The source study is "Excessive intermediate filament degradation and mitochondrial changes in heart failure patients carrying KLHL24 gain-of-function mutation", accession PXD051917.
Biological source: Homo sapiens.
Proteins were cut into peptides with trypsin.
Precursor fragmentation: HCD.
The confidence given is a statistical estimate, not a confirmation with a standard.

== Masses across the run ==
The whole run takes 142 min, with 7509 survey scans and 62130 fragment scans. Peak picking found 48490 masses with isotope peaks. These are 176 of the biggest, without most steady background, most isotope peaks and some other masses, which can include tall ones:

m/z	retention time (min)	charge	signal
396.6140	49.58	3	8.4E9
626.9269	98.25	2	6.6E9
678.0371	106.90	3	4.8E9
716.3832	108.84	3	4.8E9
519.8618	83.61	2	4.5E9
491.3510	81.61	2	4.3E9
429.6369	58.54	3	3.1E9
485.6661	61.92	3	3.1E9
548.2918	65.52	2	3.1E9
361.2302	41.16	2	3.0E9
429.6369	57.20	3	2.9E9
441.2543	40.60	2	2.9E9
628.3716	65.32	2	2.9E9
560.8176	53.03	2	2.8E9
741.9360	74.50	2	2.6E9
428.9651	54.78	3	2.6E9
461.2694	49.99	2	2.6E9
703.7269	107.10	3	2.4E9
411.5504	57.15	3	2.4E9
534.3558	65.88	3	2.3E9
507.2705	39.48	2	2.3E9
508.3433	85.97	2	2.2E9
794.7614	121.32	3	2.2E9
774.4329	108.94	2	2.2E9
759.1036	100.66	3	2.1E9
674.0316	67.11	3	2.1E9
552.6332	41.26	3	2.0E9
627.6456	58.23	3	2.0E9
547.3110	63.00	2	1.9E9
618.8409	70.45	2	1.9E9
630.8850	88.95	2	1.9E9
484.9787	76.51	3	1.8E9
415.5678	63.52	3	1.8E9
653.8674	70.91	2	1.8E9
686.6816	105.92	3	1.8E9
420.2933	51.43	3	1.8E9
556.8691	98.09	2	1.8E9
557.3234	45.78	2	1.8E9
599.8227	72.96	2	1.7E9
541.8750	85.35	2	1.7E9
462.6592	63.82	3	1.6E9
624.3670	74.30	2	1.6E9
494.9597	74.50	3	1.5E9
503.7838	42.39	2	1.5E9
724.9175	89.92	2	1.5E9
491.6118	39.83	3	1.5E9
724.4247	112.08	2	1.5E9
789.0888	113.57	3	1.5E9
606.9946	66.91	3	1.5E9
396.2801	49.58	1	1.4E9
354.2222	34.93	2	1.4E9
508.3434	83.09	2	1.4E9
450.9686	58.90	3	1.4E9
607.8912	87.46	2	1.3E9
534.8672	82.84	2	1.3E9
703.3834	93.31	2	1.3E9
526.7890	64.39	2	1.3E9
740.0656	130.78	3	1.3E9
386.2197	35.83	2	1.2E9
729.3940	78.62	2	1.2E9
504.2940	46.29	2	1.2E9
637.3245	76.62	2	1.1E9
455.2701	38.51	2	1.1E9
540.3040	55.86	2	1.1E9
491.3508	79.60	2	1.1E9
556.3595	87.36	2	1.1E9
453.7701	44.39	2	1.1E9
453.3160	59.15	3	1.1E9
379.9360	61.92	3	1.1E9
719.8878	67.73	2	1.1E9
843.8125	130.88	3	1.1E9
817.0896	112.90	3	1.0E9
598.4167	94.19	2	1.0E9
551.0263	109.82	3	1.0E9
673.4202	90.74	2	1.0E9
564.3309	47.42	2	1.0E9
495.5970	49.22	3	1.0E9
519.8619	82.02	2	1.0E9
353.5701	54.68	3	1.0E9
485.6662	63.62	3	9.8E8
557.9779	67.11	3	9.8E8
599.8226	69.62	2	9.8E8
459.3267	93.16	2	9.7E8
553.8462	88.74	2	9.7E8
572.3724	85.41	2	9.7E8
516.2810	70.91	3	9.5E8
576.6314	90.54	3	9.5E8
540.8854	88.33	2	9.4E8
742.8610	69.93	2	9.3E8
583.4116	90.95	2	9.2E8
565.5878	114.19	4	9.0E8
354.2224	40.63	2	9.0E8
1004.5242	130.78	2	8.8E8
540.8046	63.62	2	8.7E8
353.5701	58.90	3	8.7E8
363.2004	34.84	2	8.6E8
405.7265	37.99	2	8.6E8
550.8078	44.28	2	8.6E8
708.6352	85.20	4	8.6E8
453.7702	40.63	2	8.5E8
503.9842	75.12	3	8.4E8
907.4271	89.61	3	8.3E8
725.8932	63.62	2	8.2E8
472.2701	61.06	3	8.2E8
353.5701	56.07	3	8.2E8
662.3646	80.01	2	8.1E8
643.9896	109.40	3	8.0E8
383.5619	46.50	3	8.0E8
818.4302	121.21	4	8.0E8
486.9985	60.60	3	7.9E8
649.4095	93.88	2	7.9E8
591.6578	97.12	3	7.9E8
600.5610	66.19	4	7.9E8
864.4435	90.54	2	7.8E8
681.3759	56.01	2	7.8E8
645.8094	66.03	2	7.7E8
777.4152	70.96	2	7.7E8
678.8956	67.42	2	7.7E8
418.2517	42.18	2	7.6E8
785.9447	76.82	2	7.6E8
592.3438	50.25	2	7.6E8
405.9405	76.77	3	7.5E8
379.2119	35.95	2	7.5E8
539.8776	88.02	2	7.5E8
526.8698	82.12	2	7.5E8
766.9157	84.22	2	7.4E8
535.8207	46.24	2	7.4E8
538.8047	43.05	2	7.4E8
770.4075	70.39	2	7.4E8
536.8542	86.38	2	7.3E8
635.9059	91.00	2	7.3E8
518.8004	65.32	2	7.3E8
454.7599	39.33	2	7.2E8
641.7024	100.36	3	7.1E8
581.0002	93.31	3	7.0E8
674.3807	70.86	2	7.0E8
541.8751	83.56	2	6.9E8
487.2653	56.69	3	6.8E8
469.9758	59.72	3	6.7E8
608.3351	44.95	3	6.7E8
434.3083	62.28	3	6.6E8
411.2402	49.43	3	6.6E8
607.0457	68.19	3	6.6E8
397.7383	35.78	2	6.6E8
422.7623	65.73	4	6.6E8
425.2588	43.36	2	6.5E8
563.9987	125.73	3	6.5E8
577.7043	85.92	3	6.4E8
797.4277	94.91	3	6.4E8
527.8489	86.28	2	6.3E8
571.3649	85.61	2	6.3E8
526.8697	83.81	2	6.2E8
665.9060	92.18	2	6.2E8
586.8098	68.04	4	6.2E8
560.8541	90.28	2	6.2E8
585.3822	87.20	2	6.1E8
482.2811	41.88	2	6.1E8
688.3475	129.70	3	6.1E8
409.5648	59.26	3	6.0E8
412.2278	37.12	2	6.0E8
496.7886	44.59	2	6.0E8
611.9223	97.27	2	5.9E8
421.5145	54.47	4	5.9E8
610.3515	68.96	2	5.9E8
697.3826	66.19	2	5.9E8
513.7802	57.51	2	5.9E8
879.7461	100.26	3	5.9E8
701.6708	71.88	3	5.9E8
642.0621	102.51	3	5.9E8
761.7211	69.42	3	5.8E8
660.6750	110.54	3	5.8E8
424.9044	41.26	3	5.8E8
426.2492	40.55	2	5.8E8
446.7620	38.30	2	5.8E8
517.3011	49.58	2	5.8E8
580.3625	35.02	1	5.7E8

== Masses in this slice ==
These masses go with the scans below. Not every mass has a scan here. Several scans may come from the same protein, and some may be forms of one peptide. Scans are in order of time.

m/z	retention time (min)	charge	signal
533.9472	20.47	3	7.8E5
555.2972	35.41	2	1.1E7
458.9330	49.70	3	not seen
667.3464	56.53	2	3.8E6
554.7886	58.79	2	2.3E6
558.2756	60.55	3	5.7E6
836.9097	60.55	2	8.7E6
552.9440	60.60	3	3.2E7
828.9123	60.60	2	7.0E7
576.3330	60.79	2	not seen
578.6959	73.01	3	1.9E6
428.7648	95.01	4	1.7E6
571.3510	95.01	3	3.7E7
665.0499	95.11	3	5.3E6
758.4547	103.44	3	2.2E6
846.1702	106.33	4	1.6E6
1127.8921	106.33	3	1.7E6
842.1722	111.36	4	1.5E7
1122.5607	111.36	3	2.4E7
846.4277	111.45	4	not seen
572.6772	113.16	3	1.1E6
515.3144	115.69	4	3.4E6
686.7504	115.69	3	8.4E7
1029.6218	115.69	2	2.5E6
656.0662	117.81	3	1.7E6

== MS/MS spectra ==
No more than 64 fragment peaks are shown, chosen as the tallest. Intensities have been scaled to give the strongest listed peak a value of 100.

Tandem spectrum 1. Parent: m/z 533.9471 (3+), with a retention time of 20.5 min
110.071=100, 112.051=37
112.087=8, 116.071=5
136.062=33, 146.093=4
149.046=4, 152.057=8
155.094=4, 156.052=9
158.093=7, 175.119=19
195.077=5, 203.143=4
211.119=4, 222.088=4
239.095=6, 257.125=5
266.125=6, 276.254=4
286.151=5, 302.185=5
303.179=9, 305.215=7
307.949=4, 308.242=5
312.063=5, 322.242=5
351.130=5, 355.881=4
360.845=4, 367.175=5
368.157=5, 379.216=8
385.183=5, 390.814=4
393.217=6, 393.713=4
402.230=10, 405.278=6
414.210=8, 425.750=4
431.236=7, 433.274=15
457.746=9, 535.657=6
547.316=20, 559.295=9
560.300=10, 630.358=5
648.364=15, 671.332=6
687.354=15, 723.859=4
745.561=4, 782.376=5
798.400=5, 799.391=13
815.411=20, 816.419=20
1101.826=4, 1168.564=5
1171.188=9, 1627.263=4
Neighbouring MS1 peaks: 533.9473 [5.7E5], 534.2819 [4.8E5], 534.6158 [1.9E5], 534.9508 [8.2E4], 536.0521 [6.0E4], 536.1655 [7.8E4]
Fragment matches: 175.12 y_1 | 303.18 y_2 | 431.24 y_3 | 559.30 y_4 | 687.35 y_5 | 815.41 y_6 | 433.27 b_1 | 547.32 b_2 | 648.36 b_3 | 393.22 b_4^2 | 158.09 y_1-NH3 | 286.15 y_2-NH3 | 414.21 y_3-NH3 | 630.36 b_3-H2O | 405.28 a_1 | 257.13 int. QQ | 266.13 int. HQ | 367.18 int. THQ | 385.18 int. QQQ | 110.07 imm H | 112.09 imm R-NH3 | 305.22 intact tag | 816.42 y_6 M+1
What it could be:
1. [TMTpro]-QNTHQQQQQR | firm

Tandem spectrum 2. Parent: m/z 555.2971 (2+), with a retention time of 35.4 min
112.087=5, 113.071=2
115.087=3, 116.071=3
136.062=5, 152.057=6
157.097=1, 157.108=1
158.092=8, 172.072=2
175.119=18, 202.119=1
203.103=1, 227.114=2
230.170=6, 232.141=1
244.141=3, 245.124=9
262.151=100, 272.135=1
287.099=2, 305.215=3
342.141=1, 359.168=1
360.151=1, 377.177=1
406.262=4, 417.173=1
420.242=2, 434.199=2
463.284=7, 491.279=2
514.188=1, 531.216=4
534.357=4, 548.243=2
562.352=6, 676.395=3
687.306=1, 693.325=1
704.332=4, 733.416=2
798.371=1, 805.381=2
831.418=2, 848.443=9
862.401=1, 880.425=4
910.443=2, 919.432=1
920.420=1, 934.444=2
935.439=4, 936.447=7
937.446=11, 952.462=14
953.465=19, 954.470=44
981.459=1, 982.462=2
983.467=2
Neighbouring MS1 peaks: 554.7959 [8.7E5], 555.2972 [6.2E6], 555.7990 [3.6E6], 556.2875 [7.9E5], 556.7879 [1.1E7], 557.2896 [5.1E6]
Fragment matches: 175.12 y_1 | 262.15 y_2 | 377.18 y_3 | 434.20 y_4 | 548.24 y_5 | 704.33 y_7 | 406.26 b_1 | 463.28 b_2 | 562.35 b_3 | 676.40 b_4 | 733.42 b_5 | 848.44 b_6 | 157.11 y_1-H2O | 158.09 y_1-NH3 | 244.14 y_2-H2O | 245.12 y_2-NH3 | 359.17 y_3-H2O | 360.15 y_3-NH3 | 417.17 y_4-NH3 | 531.22 y_5-NH3 | 687.31 y_7-NH3 | 831.42 b_6-NH3 | 534.36 a_3 | 157.10 int. GV | 172.07 int. NG | 287.10 int. NGD | 112.09 imm R-NH3 | 305.22 intact tag
What it could be:
1. [TMTpro]-TGVNGDSR | firm

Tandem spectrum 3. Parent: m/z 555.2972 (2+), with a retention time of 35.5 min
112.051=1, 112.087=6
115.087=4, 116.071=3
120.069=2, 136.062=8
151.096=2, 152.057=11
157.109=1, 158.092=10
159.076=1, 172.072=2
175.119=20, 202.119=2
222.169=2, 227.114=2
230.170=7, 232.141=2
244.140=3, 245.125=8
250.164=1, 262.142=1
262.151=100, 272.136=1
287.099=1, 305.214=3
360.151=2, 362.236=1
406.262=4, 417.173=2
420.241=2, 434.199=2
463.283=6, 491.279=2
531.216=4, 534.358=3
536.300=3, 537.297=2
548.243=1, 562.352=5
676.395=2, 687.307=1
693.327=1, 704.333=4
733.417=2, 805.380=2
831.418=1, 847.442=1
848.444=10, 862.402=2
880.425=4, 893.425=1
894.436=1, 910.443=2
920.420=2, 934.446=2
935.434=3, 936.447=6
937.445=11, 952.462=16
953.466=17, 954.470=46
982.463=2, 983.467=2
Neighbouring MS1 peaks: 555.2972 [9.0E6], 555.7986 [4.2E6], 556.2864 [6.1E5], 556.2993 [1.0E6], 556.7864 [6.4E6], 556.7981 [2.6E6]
The same precursor as scan 2 and at about the same time. The peaks in common include that scan's b_4, b_5, b_6, y_1, y_2, y_4, y_5 and y_7.
Fragment matches: 175.12 y_1 | 262.15 y_2 | 434.20 y_4 | 548.24 y_5 | 704.33 y_7 | 406.26 b_1 | 463.28 b_2 | 562.35 b_3 | 676.40 b_4 | 733.42 b_5 | 848.44 b_6 | 157.11 y_1-H2O | 158.09 y_1-NH3 | 244.14 y_2-H2O | 245.13 y_2-NH3 | 360.15 y_3-NH3 | 417.17 y_4-NH3 | 531.22 y_5-NH3 | 687.31 y_7-NH3 | 831.42 b_6-NH3 | 534.36 a_3 | 172.07 int. NG | 287.10 int. NGD | 112.09 imm R-NH3 | 305.21 intact tag
What it could be:
1. [TMTpro]-TGVNGDSR | firm

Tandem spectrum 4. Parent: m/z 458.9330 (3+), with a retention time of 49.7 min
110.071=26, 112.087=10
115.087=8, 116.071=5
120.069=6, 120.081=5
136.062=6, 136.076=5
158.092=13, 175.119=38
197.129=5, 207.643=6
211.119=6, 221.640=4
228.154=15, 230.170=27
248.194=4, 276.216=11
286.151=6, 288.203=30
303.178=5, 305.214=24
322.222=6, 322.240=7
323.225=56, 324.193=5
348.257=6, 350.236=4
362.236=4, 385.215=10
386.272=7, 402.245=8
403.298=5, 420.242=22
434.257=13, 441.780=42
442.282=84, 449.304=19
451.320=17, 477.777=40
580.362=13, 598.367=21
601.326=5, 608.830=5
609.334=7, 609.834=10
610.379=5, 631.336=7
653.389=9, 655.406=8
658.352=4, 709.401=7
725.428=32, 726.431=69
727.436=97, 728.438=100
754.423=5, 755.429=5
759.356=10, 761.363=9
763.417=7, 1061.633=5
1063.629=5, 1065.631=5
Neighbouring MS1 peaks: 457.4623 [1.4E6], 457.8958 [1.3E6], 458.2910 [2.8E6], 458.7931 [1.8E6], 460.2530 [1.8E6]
Fragment matches: 175.12 y_1 | 303.18 y_3 | 402.25 y_4 | 598.37 y_6 | 477.78 y_9^2 | 420.24 b_1 | 324.19 b_3^2 | 158.09 y_1-NH3 | 286.15 y_3-NH3 | 385.22 y_4-NH3 | 709.40 y_7-H2O | 112.09 imm R-NH3 | 305.21 intact tag
What it could be:
1. [TMTpro]-DAREPVVGAR at M+1 | firm

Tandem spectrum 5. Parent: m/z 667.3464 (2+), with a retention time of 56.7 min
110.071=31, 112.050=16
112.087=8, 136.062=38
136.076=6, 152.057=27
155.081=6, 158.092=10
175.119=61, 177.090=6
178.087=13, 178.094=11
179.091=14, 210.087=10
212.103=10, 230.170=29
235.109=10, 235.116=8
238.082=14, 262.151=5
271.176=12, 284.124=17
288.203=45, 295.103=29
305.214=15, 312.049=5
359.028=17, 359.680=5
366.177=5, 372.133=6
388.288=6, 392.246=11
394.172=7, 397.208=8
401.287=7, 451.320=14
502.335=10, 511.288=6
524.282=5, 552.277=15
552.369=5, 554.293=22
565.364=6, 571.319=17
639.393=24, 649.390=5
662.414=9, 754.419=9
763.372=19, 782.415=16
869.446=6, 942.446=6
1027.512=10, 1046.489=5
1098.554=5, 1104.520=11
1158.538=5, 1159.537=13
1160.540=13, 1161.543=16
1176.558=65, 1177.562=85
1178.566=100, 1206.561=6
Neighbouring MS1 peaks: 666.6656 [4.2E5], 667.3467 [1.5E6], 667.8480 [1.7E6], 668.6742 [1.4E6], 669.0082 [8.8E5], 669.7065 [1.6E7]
Fragment matches: 175.12 y_1 | 288.20 y_2 | 571.32 y_5 | 782.42 y_7 | 942.45 y_8 | 392.25 b_1 | 552.28 b_2 | 763.37 b_4 | 1046.49 b_7 | 158.09 y_1-NH3 | 271.18 y_2-NH3 | 554.29 y_5-NH3 | 524.28 a_2 | 284.12 int. PGE | 366.18 int. PNPG | 372.13 int. C[Carbamidomethyl]PN | 397.21 int. PGEI | 112.09 imm R-NH3 | 305.21 intact tag
What it could be:
1. [TMTpro]-SC[Carbamidomethyl]PNPGEIR | firm

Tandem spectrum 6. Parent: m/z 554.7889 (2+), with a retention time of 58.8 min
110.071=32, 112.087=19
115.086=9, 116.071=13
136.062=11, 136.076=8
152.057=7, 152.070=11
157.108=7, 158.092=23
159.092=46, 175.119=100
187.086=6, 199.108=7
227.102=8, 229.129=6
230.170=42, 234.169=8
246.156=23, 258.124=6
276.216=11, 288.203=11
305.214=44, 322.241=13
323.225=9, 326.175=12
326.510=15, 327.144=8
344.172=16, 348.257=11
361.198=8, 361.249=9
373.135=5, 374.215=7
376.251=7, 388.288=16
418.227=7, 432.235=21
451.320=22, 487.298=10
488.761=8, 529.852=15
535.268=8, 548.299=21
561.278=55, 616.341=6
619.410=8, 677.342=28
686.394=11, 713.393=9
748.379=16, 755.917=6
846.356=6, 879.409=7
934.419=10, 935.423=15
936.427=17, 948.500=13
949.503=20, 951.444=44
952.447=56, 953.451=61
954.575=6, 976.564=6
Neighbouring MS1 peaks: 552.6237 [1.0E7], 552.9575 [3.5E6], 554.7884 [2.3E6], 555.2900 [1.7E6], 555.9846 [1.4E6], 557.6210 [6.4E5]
Fragment matches: 175.12 y_1 | 361.20 y_2 | 432.24 y_3 | 561.28 y_4 | 376.25 b_1 | 548.30 b_3 | 677.34 b_4 | 748.38 b_5 | 157.11 y_1-H2O | 158.09 y_1-NH3 | 344.17 y_2-NH3 | 348.26 a_1 | 373.14 int. GDEA | 112.09 imm R-NH3 | 159.09 imm W | 305.21 intact tag
What it could be:
1. [TMTpro]-AGDEAWR | good

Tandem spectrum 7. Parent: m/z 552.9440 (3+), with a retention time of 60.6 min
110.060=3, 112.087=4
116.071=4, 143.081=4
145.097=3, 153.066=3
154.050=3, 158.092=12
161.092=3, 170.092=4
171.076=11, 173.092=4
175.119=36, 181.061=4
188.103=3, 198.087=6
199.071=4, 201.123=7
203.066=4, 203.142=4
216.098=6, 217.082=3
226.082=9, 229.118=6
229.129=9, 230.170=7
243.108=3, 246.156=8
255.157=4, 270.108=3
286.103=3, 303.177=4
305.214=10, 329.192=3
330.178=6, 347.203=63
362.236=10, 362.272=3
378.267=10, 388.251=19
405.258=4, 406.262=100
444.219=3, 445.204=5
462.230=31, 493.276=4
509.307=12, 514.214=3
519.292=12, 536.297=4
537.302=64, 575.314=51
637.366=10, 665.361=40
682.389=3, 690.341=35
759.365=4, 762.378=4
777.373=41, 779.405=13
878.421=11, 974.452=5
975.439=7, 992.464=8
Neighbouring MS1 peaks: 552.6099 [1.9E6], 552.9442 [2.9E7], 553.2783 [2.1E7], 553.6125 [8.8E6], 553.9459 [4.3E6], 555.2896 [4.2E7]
Fragment matches: 175.12 y_1 | 246.16 y_2 | 347.20 y_3 | 462.23 y_4 | 575.31 y_5 | 690.34 y_6 | 777.37 y_7 | 878.42 y_8 | 992.46 y_9 | 406.26 b_1 | 537.30 b_2 | 665.36 b_3 | 779.41 b_4 | 158.09 y_1-NH3 | 229.13 y_2-NH3 | 329.19 y_3-H2O | 330.18 y_3-NH3 | 444.22 y_4-H2O | 445.20 y_4-NH3 | 759.37 y_7-H2O | 974.45 y_9-H2O | 975.44 y_9-NH3 | 519.29 b_2-H2O | 762.38 b_4-NH3 | 378.27 a_1 | 509.31 a_2 | 637.37 a_3 | 145.10 int. TA-CO | 173.09 int. TA | 188.10 int. NT-CO | 198.09 int. NT-H2O | 199.07 int. DT-H2O | 201.12 int. DL-CO | 203.07 int. SD | 216.10 int. NT | 217.08 int. DT | 229.12 int. DL | 243.11 int. QN | 112.09 imm R-NH3 | 305.21 intact tag
What it could be:
1. [TMTpro]-TMQNTSDLDTAR | firm

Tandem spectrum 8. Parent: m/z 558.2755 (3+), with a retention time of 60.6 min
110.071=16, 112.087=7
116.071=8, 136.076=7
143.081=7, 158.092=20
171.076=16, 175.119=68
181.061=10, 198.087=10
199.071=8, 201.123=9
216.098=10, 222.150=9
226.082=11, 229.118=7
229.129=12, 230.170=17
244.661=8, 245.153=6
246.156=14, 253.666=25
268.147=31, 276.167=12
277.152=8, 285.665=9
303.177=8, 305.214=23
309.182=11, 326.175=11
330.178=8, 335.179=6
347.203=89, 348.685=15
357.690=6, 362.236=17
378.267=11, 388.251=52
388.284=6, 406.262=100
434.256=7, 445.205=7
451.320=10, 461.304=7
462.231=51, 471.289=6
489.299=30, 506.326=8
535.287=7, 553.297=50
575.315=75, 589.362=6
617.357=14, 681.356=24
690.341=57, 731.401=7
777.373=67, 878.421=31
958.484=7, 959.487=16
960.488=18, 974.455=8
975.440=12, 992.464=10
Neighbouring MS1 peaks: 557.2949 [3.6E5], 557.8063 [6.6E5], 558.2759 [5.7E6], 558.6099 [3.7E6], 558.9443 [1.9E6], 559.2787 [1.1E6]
Against scan 7, this peptide measures about 15.99 Da heavier. Recurring here: scan 7's y_2, y_3, y_4, y_5, y_6, y_7, y_8 and y_9. Moved by the same mass: that scan's b_2 to 553.30, b_3 to 681.36.
Fragment matches: 175.12 y_1 | 246.16 y_2 | 347.20 y_3 | 462.23 y_4 | 575.32 y_5 | 690.34 y_6 | 777.37 y_7 | 878.42 y_8 | 992.46 y_9 | 406.26 b_1 | 553.30 b_2 | 681.36 b_3 | 158.09 y_1-NH3 | 229.13 y_2-NH3 | 330.18 y_3-NH3 | 445.21 y_4-NH3 | 974.46 y_9-H2O | 975.44 y_9-NH3 | 489.30 b_2-CH4SO | 535.29 b_2-H2O | 617.36 b_3-CH4SO | 731.40 b_4-CH4SO | 378.27 a_1 | 198.09 int. NT-H2O | 201.12 int. DL-CO | 216.10 int. NT | 229.12 int. DL | 112.09 imm R-NH3 | 305.21 intact tag
What it could be:
1. [TMTpro]-TM[Oxidation]QNTSDLDTAR | firm

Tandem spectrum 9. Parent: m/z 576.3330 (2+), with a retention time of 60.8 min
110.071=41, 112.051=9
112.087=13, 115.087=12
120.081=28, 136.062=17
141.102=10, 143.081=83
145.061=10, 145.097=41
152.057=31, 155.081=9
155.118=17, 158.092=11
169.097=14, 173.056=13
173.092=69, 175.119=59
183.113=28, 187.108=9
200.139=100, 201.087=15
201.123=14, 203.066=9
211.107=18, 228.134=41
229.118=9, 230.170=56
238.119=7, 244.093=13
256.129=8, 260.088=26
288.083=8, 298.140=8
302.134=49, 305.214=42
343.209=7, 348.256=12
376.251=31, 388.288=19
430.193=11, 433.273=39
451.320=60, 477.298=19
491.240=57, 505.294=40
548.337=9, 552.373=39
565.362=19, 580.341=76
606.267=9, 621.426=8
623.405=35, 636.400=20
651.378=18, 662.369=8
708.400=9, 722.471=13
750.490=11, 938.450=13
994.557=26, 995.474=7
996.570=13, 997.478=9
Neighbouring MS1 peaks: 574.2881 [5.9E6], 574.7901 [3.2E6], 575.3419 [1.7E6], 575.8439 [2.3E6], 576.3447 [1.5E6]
Fragment matches: 451.32 y_1 | 552.37 y_2 | 623.41 y_3 | 722.47 y_4 | 228.13 b_2 | 430.19 b_4 | 211.11 b_2-NH3 | 298.14 b_3-NH3 | 200.14 a_2 | 302.13 int. SDV | 305.21 intact tag
What it could be:
1. NLSDVATK[TMTpro] | firm

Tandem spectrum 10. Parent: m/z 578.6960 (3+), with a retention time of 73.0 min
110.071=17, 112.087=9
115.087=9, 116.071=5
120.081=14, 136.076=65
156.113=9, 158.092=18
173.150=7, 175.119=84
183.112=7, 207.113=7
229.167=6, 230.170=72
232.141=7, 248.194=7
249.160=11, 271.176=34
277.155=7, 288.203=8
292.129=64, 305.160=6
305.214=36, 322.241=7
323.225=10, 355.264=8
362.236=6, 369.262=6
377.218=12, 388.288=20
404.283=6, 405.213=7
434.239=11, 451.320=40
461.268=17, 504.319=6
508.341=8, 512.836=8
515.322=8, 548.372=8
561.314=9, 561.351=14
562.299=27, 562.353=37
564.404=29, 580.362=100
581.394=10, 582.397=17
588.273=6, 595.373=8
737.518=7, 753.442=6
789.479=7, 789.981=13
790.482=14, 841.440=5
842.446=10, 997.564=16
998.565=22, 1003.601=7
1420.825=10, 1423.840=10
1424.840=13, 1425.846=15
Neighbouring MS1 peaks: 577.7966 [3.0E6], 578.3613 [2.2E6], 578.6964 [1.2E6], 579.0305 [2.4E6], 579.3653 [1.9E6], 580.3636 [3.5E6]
Fragment matches: 451.32 y_1 | 508.34 y_2 | 595.37 y_3 | 753.44 y_5 | 997.56 y_7 | 737.52 b_1 | 369.26 b_1^2 | 561.35 b_5-H2O^2 | 120.08 imm F | 305.21 intact tag
What it could be:
1. [TMTpro]-K[TMTpro]PFSASGK[TMTpro] | good

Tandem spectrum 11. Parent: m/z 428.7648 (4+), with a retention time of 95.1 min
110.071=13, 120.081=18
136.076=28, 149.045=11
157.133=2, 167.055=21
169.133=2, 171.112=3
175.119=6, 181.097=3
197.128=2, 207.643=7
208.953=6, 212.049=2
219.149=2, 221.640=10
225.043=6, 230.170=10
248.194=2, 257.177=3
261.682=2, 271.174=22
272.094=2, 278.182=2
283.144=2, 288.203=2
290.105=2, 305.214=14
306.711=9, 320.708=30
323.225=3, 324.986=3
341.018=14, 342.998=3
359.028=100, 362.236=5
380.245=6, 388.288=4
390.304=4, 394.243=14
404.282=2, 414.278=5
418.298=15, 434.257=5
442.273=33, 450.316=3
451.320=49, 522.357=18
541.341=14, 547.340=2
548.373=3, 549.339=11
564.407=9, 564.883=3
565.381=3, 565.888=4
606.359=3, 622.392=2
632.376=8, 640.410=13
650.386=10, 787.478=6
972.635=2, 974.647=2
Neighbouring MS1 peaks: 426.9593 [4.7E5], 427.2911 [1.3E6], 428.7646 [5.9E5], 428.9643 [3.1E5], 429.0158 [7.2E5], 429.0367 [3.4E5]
Fragment matches: 451.32 y_1 | 564.41 y_2 | 442.27 b_1 | 221.64 b_1^2 | 541.34 b_2 | 271.17 b_2^2 | 640.41 b_3 | 320.71 b_3^2 | 787.48 b_4 | 394.24 b_4^2 | 414.28 a_1 | 110.07 imm H | 120.08 imm F | 136.08 imm Y | 305.21 intact tag
What it could be:
1. [TMTpro]-HVVFYPTLK[TMTpro] | firm

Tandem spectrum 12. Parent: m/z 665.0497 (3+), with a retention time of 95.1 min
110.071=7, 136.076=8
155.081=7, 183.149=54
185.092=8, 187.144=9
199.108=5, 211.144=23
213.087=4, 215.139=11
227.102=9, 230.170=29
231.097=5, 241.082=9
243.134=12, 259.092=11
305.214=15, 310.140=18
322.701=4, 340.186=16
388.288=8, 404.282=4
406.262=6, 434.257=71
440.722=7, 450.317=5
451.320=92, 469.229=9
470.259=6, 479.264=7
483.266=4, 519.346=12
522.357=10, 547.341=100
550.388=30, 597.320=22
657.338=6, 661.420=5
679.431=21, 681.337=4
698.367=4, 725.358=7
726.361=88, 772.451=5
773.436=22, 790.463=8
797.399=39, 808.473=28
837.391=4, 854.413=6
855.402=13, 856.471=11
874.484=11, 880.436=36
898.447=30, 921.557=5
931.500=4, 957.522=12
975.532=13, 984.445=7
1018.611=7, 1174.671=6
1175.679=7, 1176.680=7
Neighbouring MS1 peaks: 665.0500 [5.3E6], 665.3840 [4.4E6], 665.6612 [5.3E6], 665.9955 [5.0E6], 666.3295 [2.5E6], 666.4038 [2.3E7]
Fragment matches: 451.32 y_1 | 550.39 y_2 | 679.43 y_3 | 808.47 y_4 | 921.56 y_5 | 1018.61 y_6 | 434.26 b_1 | 547.34 b_2 | 773.44 b_4 | 874.48 b_5 | 975.53 b_6 | 661.42 y_3-H2O | 790.46 y_4-H2O | 856.47 b_5-H2O | 957.52 b_6-H2O | 406.26 a_1 | 519.35 a_2 | 183.15 int. IP-CO | 199.11 int. TP | 211.14 int. IP | 213.09 int. ET-H2O | 215.14 int. IE-CO | 227.10 int. PE | 231.10 int. ET | 241.08 int. EE-H2O | 243.13 int. IE | 259.09 int. EE | 340.19 int. IPE | 469.23 int. PIEE | 305.21 intact tag
What it could be:
1. [TMTpro]-EIPETTPIEEVK[TMTpro] | firm

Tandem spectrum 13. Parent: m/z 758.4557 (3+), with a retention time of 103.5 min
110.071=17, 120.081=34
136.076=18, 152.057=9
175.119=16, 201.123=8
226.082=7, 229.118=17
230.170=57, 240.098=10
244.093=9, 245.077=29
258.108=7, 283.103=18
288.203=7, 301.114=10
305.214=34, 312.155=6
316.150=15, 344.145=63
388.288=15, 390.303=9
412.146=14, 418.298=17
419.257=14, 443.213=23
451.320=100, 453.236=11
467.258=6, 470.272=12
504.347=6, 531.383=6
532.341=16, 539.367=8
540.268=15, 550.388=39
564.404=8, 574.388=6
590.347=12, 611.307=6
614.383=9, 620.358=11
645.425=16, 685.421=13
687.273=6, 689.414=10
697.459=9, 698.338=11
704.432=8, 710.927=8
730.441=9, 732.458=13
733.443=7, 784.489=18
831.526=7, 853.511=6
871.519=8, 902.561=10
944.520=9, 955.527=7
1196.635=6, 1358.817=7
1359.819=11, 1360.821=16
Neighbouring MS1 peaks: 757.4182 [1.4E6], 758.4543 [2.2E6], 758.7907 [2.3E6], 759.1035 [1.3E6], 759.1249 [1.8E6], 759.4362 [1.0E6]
Fragment matches: 451.32 y_1 | 564.40 y_2 | 853.51 y_5 | 1196.64 y_8 | 418.30 b_1 | 531.38 b_2 | 539.37 b_4^2 | 710.93 b_7^2 | 390.30 a_1 | 305.21 intact tag
What it could be:
1. [TMTpro]-IIK[TMTpro]NPMDMGTIK[TMTpro] | firm

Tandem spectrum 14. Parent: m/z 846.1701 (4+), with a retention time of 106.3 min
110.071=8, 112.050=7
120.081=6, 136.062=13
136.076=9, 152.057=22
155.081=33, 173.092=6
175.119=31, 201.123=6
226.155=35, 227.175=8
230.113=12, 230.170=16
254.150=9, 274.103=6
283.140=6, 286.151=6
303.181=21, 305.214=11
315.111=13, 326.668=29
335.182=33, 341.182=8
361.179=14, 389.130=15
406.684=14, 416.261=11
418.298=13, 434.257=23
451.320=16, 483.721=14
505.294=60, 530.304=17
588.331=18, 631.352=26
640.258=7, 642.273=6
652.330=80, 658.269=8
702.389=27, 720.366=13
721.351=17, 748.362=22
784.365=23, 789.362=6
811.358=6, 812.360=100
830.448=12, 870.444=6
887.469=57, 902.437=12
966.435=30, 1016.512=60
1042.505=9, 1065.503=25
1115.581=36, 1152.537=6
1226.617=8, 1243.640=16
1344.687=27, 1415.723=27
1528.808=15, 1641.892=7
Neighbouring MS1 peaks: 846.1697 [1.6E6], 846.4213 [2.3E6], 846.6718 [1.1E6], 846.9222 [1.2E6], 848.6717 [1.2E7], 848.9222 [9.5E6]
Fragment matches: 175.12 y_1 | 303.18 y_2 | 416.26 y_3 | 530.30 y_4 | 631.35 y_5 | 702.39 y_6 | 830.45 y_7 | 887.47 y_8 | 1016.51 y_9 | 1115.58 y_10 | 1243.64 y_11 | 1344.69 y_12 | 1415.72 y_13 | 1528.81 y_14 | 1641.89 y_15 | 434.26 b_1 | 505.29 b_2 | 652.33 b_3 | 812.36 b_4 | 966.44 b_6 | 1065.50 b_7 | 1152.54 b_8 | 286.15 y_2-NH3 | 870.44 y_8-NH3 | 1226.62 y_11-NH3 | 588.33 b_3-CH4SO | 748.36 b_4-CH4SO | 902.44 b_6-CH4SO | 784.37 a_4 | 155.08 int. PG | 173.09 int. AT | 201.12 int. SL | 227.18 int. LL | 230.11 int. TQ | 254.15 int. PGV | 274.10 int. SGE | 315.11 int. C[Carbamidomethyl]PG | 341.18 int. PGVS | 389.13 int. SGED | 305.21 intact tag
What it could be:
1. [TMTpro]-EAM[Oxidation]C[Carbamidomethyl]PGVSGEDSSLLLATQVEGQATNLQR | firm

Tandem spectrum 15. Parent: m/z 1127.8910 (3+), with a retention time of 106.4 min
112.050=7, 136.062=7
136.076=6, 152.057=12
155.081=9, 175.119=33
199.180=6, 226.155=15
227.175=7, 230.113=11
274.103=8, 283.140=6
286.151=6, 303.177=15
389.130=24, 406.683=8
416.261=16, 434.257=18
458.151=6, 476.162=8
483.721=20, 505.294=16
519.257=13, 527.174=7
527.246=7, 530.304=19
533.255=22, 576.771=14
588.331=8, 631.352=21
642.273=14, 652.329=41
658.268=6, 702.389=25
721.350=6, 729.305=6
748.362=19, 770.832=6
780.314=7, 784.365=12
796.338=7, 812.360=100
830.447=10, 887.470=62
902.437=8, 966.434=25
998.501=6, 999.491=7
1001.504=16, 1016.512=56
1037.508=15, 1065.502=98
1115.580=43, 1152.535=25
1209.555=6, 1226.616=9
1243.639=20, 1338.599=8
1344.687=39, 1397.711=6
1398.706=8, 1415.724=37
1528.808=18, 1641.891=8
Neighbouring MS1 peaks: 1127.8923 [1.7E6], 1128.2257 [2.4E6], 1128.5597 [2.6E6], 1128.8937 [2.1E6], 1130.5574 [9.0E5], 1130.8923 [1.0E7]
Same neutral mass as scan 14, at another charge and at about the same time. Recurring here: that scan's y_8, y_9, y_10, y_11, y_12, y_13, y_14 and y_15.
Fragment matches: 175.12 y_1 | 303.18 y_2 | 416.26 y_3 | 530.30 y_4 | 631.35 y_5 | 702.39 y_6 | 830.45 y_7 | 887.47 y_8 | 1016.51 y_9 | 1115.58 y_10 | 1243.64 y_11 | 1344.69 y_12 | 1415.72 y_13 | 1528.81 y_14 | 1641.89 y_15 | 434.26 b_1 | 505.29 b_2 | 652.33 b_3 | 812.36 b_4 | 966.43 b_6 | 1065.50 b_7 | 1152.54 b_8 | 1209.56 b_9 | 1338.60 b_10 | 286.15 y_2-NH3 | 998.50 y_9-H2O | 999.49 y_9-NH3 | 1226.62 y_11-NH3 | 1397.71 y_13-H2O | 1398.71 y_13-NH3 | 588.33 b_3-CH4SO | 748.36 b_4-CH4SO | 902.44 b_6-CH4SO | 1001.50 b_7-CH4SO | 784.37 a_4 | 1037.51 a_7 | 155.08 int. PG | 199.18 int. LL-CO | 227.18 int. LL | 230.11 int. TQ | 274.10 int. SGE | 389.13 int. SGED | 476.16 int. AM[Oxidation]C[Carbamidomethyl]P | 527.25 int. PGVSGE
What it could be:
1. [TMTpro]-EAM[Oxidation]C[Carbamidomethyl]PGVSGEDSSLLLATQVEGQATNLQR | firm

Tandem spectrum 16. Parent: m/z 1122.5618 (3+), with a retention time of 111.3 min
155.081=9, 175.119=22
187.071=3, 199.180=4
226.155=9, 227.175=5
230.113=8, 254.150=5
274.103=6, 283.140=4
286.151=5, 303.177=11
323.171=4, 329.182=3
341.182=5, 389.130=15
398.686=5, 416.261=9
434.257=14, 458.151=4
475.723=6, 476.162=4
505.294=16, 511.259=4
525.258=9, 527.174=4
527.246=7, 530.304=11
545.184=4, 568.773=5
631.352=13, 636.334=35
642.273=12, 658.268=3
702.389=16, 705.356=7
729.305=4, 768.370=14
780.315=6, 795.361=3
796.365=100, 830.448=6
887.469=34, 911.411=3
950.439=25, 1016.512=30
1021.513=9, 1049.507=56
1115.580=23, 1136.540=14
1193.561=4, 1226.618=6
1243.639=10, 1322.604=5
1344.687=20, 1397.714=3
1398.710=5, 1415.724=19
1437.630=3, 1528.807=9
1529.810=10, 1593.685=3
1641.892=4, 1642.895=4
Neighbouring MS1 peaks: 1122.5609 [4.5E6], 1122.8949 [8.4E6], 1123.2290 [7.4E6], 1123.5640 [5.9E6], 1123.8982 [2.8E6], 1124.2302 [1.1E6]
Relative to scan 15, this peptide measures about 15.99 Da lighter. The peaks in common include scan 15's y_8, y_9, y_10, y_11, y_12, y_13, y_14 and y_15. Shifted by that mass: that scan's b_3 to 636.33, b_4 to 796.37, b_6 to 950.44, b_7 to 1049.51, b_8 to 1136.54.
Fragment matches: 175.12 y_1 | 303.18 y_2 | 416.26 y_3 | 530.30 y_4 | 631.35 y_5 | 702.39 y_6 | 830.45 y_7 | 887.47 y_8 | 1016.51 y_9 | 1115.58 y_10 | 1243.64 y_11 | 1344.69 y_12 | 1415.72 y_13 | 1528.81 y_14 | 1641.89 y_15 | 434.26 b_1 | 505.29 b_2 | 636.33 b_3 | 796.37 b_4 | 950.44 b_6 | 1049.51 b_7 | 1136.54 b_8 | 1193.56 b_9 | 1322.60 b_10 | 1437.63 b_11 | 286.15 y_2-NH3 | 1226.62 y_11-NH3 | 1397.71 y_13-H2O | 1593.69 b_13-H2O | 768.37 a_4 | 1021.51 a_7 | 155.08 int. PG | 187.07 int. GE | 199.18 int. LL-CO | 227.18 int. LL | 230.11 int. TQ | 254.15 int. PGV | 274.10 int. SGE | 329.18 int. TQV | 341.18 int. PGVS | 389.13 int. MC[Carbamidomethyl]P | 527.25 int. PGVSGE | 1398.71 y_13-H2O M+1 | 1529.81 y_14 M+1 | 1642.90 y_15 M+1
What it could be:
1. [TMTpro]-EAMC[Carbamidomethyl]PGVSGEDSSLLLATQVEGQATNLQR | firm

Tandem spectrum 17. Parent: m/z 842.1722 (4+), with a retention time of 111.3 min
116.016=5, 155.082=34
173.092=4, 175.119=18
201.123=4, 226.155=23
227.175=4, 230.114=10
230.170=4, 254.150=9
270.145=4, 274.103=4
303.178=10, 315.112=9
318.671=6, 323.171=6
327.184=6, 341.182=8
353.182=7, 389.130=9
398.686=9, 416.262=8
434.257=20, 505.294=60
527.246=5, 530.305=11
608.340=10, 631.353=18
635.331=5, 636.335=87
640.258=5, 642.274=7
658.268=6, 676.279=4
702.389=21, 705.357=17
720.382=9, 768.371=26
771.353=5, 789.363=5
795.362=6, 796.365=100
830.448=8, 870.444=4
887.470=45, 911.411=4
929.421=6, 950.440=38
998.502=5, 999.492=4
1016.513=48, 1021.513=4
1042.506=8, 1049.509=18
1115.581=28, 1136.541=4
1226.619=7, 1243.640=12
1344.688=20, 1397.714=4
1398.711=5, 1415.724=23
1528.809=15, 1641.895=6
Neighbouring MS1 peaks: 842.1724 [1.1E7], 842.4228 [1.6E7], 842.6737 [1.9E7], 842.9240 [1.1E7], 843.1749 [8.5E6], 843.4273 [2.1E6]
The same neutral mass as scan 16, at another charge and at about the same time. Recurring here: scan 16's y_8, y_9, y_10, y_11, y_12, y_13, y_14 and y_15.
Fragment matches: 175.12 y_1 | 303.18 y_2 | 416.26 y_3 | 530.31 y_4 | 631.35 y_5 | 702.39 y_6 | 830.45 y_7 | 887.47 y_8 | 1016.51 y_9 | 1115.58 y_10 | 1243.64 y_11 | 1344.69 y_12 | 1415.72 y_13 | 1528.81 y_14 | 1641.90 y_15 | 434.26 b_1 | 505.29 b_2 | 636.34 b_3 | 796.37 b_4 | 950.44 b_6 | 1049.51 b_7 | 1136.54 b_8 | 870.44 y_8-NH3 | 998.50 y_9-H2O | 999.49 y_9-NH3 | 1226.62 y_11-NH3 | 1397.71 y_13-H2O | 608.34 a_3 | 768.37 a_4 | 1021.51 a_7 | 155.08 int. PG | 173.09 int. AT | 201.12 int. SL | 227.18 int. LL | 230.11 int. TQ | 254.15 int. PGV | 274.10 int. SGE | 315.11 int. C[Carbamidomethyl]PG | 341.18 int. PGVS | 389.13 int. MC[Carbamidomethyl]P | 527.25 int. PGVSGE | 1398.71 y_13-H2O M+1
What it could be:
1. [TMTpro]-EAMC[Carbamidomethyl]PGVSGEDSSLLLATQVEGQATNLQR | firm

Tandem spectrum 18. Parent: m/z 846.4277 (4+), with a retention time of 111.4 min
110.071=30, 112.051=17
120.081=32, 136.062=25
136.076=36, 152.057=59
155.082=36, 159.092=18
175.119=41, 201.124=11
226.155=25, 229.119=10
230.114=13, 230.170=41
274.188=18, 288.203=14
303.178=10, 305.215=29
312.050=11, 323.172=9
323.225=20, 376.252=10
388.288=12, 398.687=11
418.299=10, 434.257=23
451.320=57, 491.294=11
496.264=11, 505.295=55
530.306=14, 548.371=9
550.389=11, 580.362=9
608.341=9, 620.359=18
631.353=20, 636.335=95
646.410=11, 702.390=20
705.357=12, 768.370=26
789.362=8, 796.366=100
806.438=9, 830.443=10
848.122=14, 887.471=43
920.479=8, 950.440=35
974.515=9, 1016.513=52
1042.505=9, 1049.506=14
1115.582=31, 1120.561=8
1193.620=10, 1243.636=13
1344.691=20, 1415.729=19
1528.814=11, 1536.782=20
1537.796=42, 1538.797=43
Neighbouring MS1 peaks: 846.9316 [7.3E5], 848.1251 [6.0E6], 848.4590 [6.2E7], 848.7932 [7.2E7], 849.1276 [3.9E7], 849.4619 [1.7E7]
Fragment matches: 175.12 y_1 | 303.18 y_2 | 530.31 y_4 | 631.35 y_5 | 702.39 y_6 | 830.44 y_7 | 887.47 y_8 | 1016.51 y_9 | 1115.58 y_10 | 1243.64 y_11 | 1344.69 y_12 | 1415.73 y_13 | 1528.81 y_14 | 434.26 b_1 | 505.30 b_2 | 636.34 b_3 | 796.37 b_4 | 608.34 a_3 | 768.37 a_4 | 305.22 intact tag
What it could be:
1. [TMTpro]-EAMC[Carbamidomethyl]P[Oxidation]GVSGEDSSLLLATQVEGQATNLQR at M+1 | good

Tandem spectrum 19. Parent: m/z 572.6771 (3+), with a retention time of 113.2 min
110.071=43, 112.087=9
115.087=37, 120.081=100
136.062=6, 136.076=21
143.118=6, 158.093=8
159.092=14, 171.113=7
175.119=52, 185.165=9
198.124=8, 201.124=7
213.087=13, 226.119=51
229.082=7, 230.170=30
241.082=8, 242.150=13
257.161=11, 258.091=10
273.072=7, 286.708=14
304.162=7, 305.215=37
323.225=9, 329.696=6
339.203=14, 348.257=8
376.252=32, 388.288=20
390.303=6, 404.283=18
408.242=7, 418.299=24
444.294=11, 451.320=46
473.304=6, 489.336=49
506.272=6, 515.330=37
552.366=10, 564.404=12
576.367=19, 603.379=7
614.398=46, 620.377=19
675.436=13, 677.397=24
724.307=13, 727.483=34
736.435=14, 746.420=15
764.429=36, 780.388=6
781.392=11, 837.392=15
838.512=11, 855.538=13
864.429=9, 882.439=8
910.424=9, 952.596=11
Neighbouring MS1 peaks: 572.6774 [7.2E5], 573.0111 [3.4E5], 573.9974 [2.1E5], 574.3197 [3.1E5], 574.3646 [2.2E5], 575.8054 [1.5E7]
Fragment matches: 175.12 y_1 | 444.29 y_4 | 515.33 y_5 | 614.40 y_6 | 727.48 y_7 | 855.54 y_8 | 952.60 y_9 | 376.25 b_1 | 489.34 b_2 | 620.38 b_3 | 677.40 b_4 | 764.43 b_5 | 158.09 y_1-NH3 | 257.16 y_2-NH3 | 838.51 y_8-NH3 | 746.42 b_5-H2O | 348.26 a_1 | 736.44 a_5 | 242.15 int. VAA | 339.20 int. PQL | 112.09 imm R-NH3 | 305.22 intact tag
What it could be:
1. [TMTpro]-ALMGSPQLVAAVVR | firm

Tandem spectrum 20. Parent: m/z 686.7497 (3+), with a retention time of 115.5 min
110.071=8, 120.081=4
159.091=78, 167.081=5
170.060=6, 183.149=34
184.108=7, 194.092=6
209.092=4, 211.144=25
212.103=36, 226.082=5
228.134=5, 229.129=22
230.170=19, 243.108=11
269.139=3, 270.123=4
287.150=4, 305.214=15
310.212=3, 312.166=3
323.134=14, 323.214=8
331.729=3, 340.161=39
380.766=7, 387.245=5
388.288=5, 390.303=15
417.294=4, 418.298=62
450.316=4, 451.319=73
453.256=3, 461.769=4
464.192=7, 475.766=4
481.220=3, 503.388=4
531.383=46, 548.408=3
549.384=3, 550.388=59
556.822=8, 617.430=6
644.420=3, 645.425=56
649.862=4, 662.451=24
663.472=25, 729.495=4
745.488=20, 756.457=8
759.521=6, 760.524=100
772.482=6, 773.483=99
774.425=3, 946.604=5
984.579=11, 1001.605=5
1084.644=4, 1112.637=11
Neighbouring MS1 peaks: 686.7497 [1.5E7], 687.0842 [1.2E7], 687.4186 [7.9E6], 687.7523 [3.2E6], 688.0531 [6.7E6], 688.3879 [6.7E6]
Fragment matches: 451.32 y_1 | 550.39 y_2 | 663.47 y_3 | 760.52 y_4 | 380.77 y_4^2 | 946.60 y_5 | 418.30 b_1 | 531.38 b_2 | 645.43 b_3 | 773.48 b_4 | 984.58 b_6 | 1112.64 b_7 | 756.46 b_4-NH3 | 390.30 a_1 | 503.39 a_2 | 617.43 a_3 | 745.49 a_4 | 1084.64 a_7 | 183.15 int. PL-CO | 184.11 int. PN-CO | 211.14 int. PL | 212.10 int. PN | 228.13 int. LN | 243.11 int. NQ | 310.21 int. PLV | 340.16 int. NQP | 159.09 imm W | 305.21 intact tag
What it could be:
1. [TMTpro]-LLNQPNQWPLVK[TMTpro] | firm

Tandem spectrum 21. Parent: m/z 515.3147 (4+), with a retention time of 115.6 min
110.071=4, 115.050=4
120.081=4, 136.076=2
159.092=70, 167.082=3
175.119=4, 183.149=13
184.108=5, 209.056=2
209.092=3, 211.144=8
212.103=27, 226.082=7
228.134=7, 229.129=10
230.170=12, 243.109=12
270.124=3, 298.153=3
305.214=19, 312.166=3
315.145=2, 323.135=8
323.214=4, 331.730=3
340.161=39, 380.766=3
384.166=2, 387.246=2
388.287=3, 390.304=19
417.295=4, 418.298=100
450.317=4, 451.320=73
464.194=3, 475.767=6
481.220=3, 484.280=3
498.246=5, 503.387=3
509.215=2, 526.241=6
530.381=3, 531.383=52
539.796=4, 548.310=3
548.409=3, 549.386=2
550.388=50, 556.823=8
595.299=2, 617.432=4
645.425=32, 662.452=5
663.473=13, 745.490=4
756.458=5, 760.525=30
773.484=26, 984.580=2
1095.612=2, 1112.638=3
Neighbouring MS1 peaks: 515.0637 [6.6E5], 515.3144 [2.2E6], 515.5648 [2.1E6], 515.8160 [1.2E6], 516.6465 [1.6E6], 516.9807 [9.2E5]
Same neutral mass as scan 20, at another charge and at about the same time. Shared peaks include that scan's b_4, b_6, b_7, y_1, y_2, y_3, y_4 and y_4^2.
Fragment matches: 451.32 y_1 | 550.39 y_2 | 663.47 y_3 | 760.53 y_4 | 380.77 y_4^2 | 418.30 b_1 | 531.38 b_2 | 645.43 b_3 | 773.48 b_4 | 984.58 b_6 | 1112.64 b_7 | 756.46 b_4-NH3 | 1095.61 b_7-NH3 | 390.30 a_1 | 503.39 a_2 | 617.43 a_3 | 745.49 a_4 | 183.15 int. PL-CO | 184.11 int. PN-CO | 211.14 int. PL | 212.10 int. PN | 228.13 int. LN | 243.11 int. NQ | 315.15 int. QW | 340.16 int. NQP | 526.24 int. PNQW | 159.09 imm W | 305.21 intact tag
What it could be:
1. [TMTpro]-LLNQPNQWPLVK[TMTpro] | firm

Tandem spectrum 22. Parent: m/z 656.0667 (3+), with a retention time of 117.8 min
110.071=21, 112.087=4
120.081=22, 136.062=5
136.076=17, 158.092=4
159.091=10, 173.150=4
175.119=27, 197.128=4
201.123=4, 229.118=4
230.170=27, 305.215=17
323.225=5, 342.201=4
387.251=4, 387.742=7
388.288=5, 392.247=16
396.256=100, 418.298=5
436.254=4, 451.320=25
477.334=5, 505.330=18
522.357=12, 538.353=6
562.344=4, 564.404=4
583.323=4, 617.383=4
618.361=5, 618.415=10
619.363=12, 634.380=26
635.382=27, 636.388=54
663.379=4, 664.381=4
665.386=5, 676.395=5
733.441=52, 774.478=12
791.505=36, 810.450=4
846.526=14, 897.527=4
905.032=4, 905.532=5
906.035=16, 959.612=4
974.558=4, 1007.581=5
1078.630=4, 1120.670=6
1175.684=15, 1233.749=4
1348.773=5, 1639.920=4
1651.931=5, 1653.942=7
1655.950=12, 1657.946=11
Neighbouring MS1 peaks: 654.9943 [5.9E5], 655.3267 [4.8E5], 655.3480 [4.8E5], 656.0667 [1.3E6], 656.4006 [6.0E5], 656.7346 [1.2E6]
Fragment matches: 175.12 y_1 | 791.51 y_4 | 396.26 y_4^2 | 1007.58 y_6 | 1120.67 y_7 | 1233.75 y_8 | 617.38 y_8^2 | 1348.77 y_9 | 392.25 b_1 | 505.33 b_2 | 618.42 b_3 | 733.44 b_4 | 846.53 b_5 | 959.61 b_6 | 1175.68 b_8 | 158.09 y_1-NH3 | 774.48 y_4-NH3 | 387.25 y_4-H2O^2 | 387.74 y_4-NH3^2 | 477.33 a_2 | 201.12 int. LD-CO | 229.12 int. LD | 342.20 int. LLD | 112.09 imm R-NH3 | 305.22 intact tag
What it could be:
1. [TMTpro]-SLLDILTDPSK[TMTpro]R | firm

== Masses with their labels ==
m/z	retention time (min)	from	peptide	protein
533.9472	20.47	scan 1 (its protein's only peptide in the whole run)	[TMTpro]-QNTHQQQQQR	JMJD1C (rests on one peptide)
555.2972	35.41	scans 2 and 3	[TMTpro]-TGVNGDSR	NQO2
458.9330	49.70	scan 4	[TMTpro]-DAREPVVGAR at M+1	CHID1
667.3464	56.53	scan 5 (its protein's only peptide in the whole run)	[TMTpro]-SC[Carbamidomethyl]PNPGEIR	CD55 (rests on one peptide)
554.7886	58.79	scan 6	[TMTpro]-AGDEAWR	ABCB10
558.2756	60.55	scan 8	[TMTpro]-TM[Oxidation]QNTSDLDTAR	JUP
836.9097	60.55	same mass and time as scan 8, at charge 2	[TMTpro]-TM[Oxidation]QNTSDLDTAR	JUP
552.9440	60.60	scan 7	[TMTpro]-TMQNTSDLDTAR	JUP
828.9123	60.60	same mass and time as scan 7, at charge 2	[TMTpro]-TMQNTSDLDTAR	JUP
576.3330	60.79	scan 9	NLSDVATK[TMTpro]	JUP
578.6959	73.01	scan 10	[TMTpro]-K[TMTpro]PFSASGK[TMTpro]	BRD3
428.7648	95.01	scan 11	[TMTpro]-HVVFYPTLK[TMTpro]	CHID1
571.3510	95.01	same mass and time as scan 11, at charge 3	[TMTpro]-HVVFYPTLK[TMTpro]	CHID1
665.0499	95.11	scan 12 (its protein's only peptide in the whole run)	[TMTpro]-EIPETTPIEEVK[TMTpro]	LARP4 (rests on one peptide)
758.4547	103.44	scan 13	[TMTpro]-IIK[TMTpro]NPMDMGTIK[TMTpro]	BRD3
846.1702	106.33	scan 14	[TMTpro]-EAM[Oxidation]C[Carbamidomethyl]PGVSGEDSSLLLATQVEGQATNLQR	JUP
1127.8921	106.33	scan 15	[TMTpro]-EAM[Oxidation]C[Carbamidomethyl]PGVSGEDSSLLLATQVEGQATNLQR	JUP
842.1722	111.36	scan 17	[TMTpro]-EAMC[Carbamidomethyl]PGVSGEDSSLLLATQVEGQATNLQR	JUP
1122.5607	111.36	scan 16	[TMTpro]-EAMC[Carbamidomethyl]PGVSGEDSSLLLATQVEGQATNLQR	JUP
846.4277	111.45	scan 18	[TMTpro]-EAMC[Carbamidomethyl]P[Oxidation]GVSGEDSSLLLATQVEGQATNLQR at M+1	JUP
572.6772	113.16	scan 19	[TMTpro]-ALMGSPQLVAAVVR	JUP
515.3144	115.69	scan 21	[TMTpro]-LLNQPNQWPLVK[TMTpro]	JUP
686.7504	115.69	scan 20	[TMTpro]-LLNQPNQWPLVK[TMTpro]	JUP
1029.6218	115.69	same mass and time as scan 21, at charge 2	[TMTpro]-LLNQPNQWPLVK[TMTpro]	JUP
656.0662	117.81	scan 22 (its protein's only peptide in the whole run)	[TMTpro]-SLLDILTDPSK[TMTpro]R	MED15 (rests on one peptide)

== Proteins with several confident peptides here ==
- Scans 4 and 11: 2 peptides of Chitinase domain-containing protein 1 (CHID1, Q9BWS9). These scans cover residues 311-320 and 353-361 of its 393 residues.
- Scans 7, 8, 9, 14, 15, 16, 17, 18, 19, 20 and 21: 5 peptides of Junction plakoglobin (JUP, P14923). These scans cover residues 87-115, 178-203, 378-385 and 488-499 of its 745 residues.
- Scans 10 and 13: 2 peptides of Bromodomain-containing protein 3 (BRD3, Q15059). These scans cover residues 76-87 and 643-650 of its 726 residues.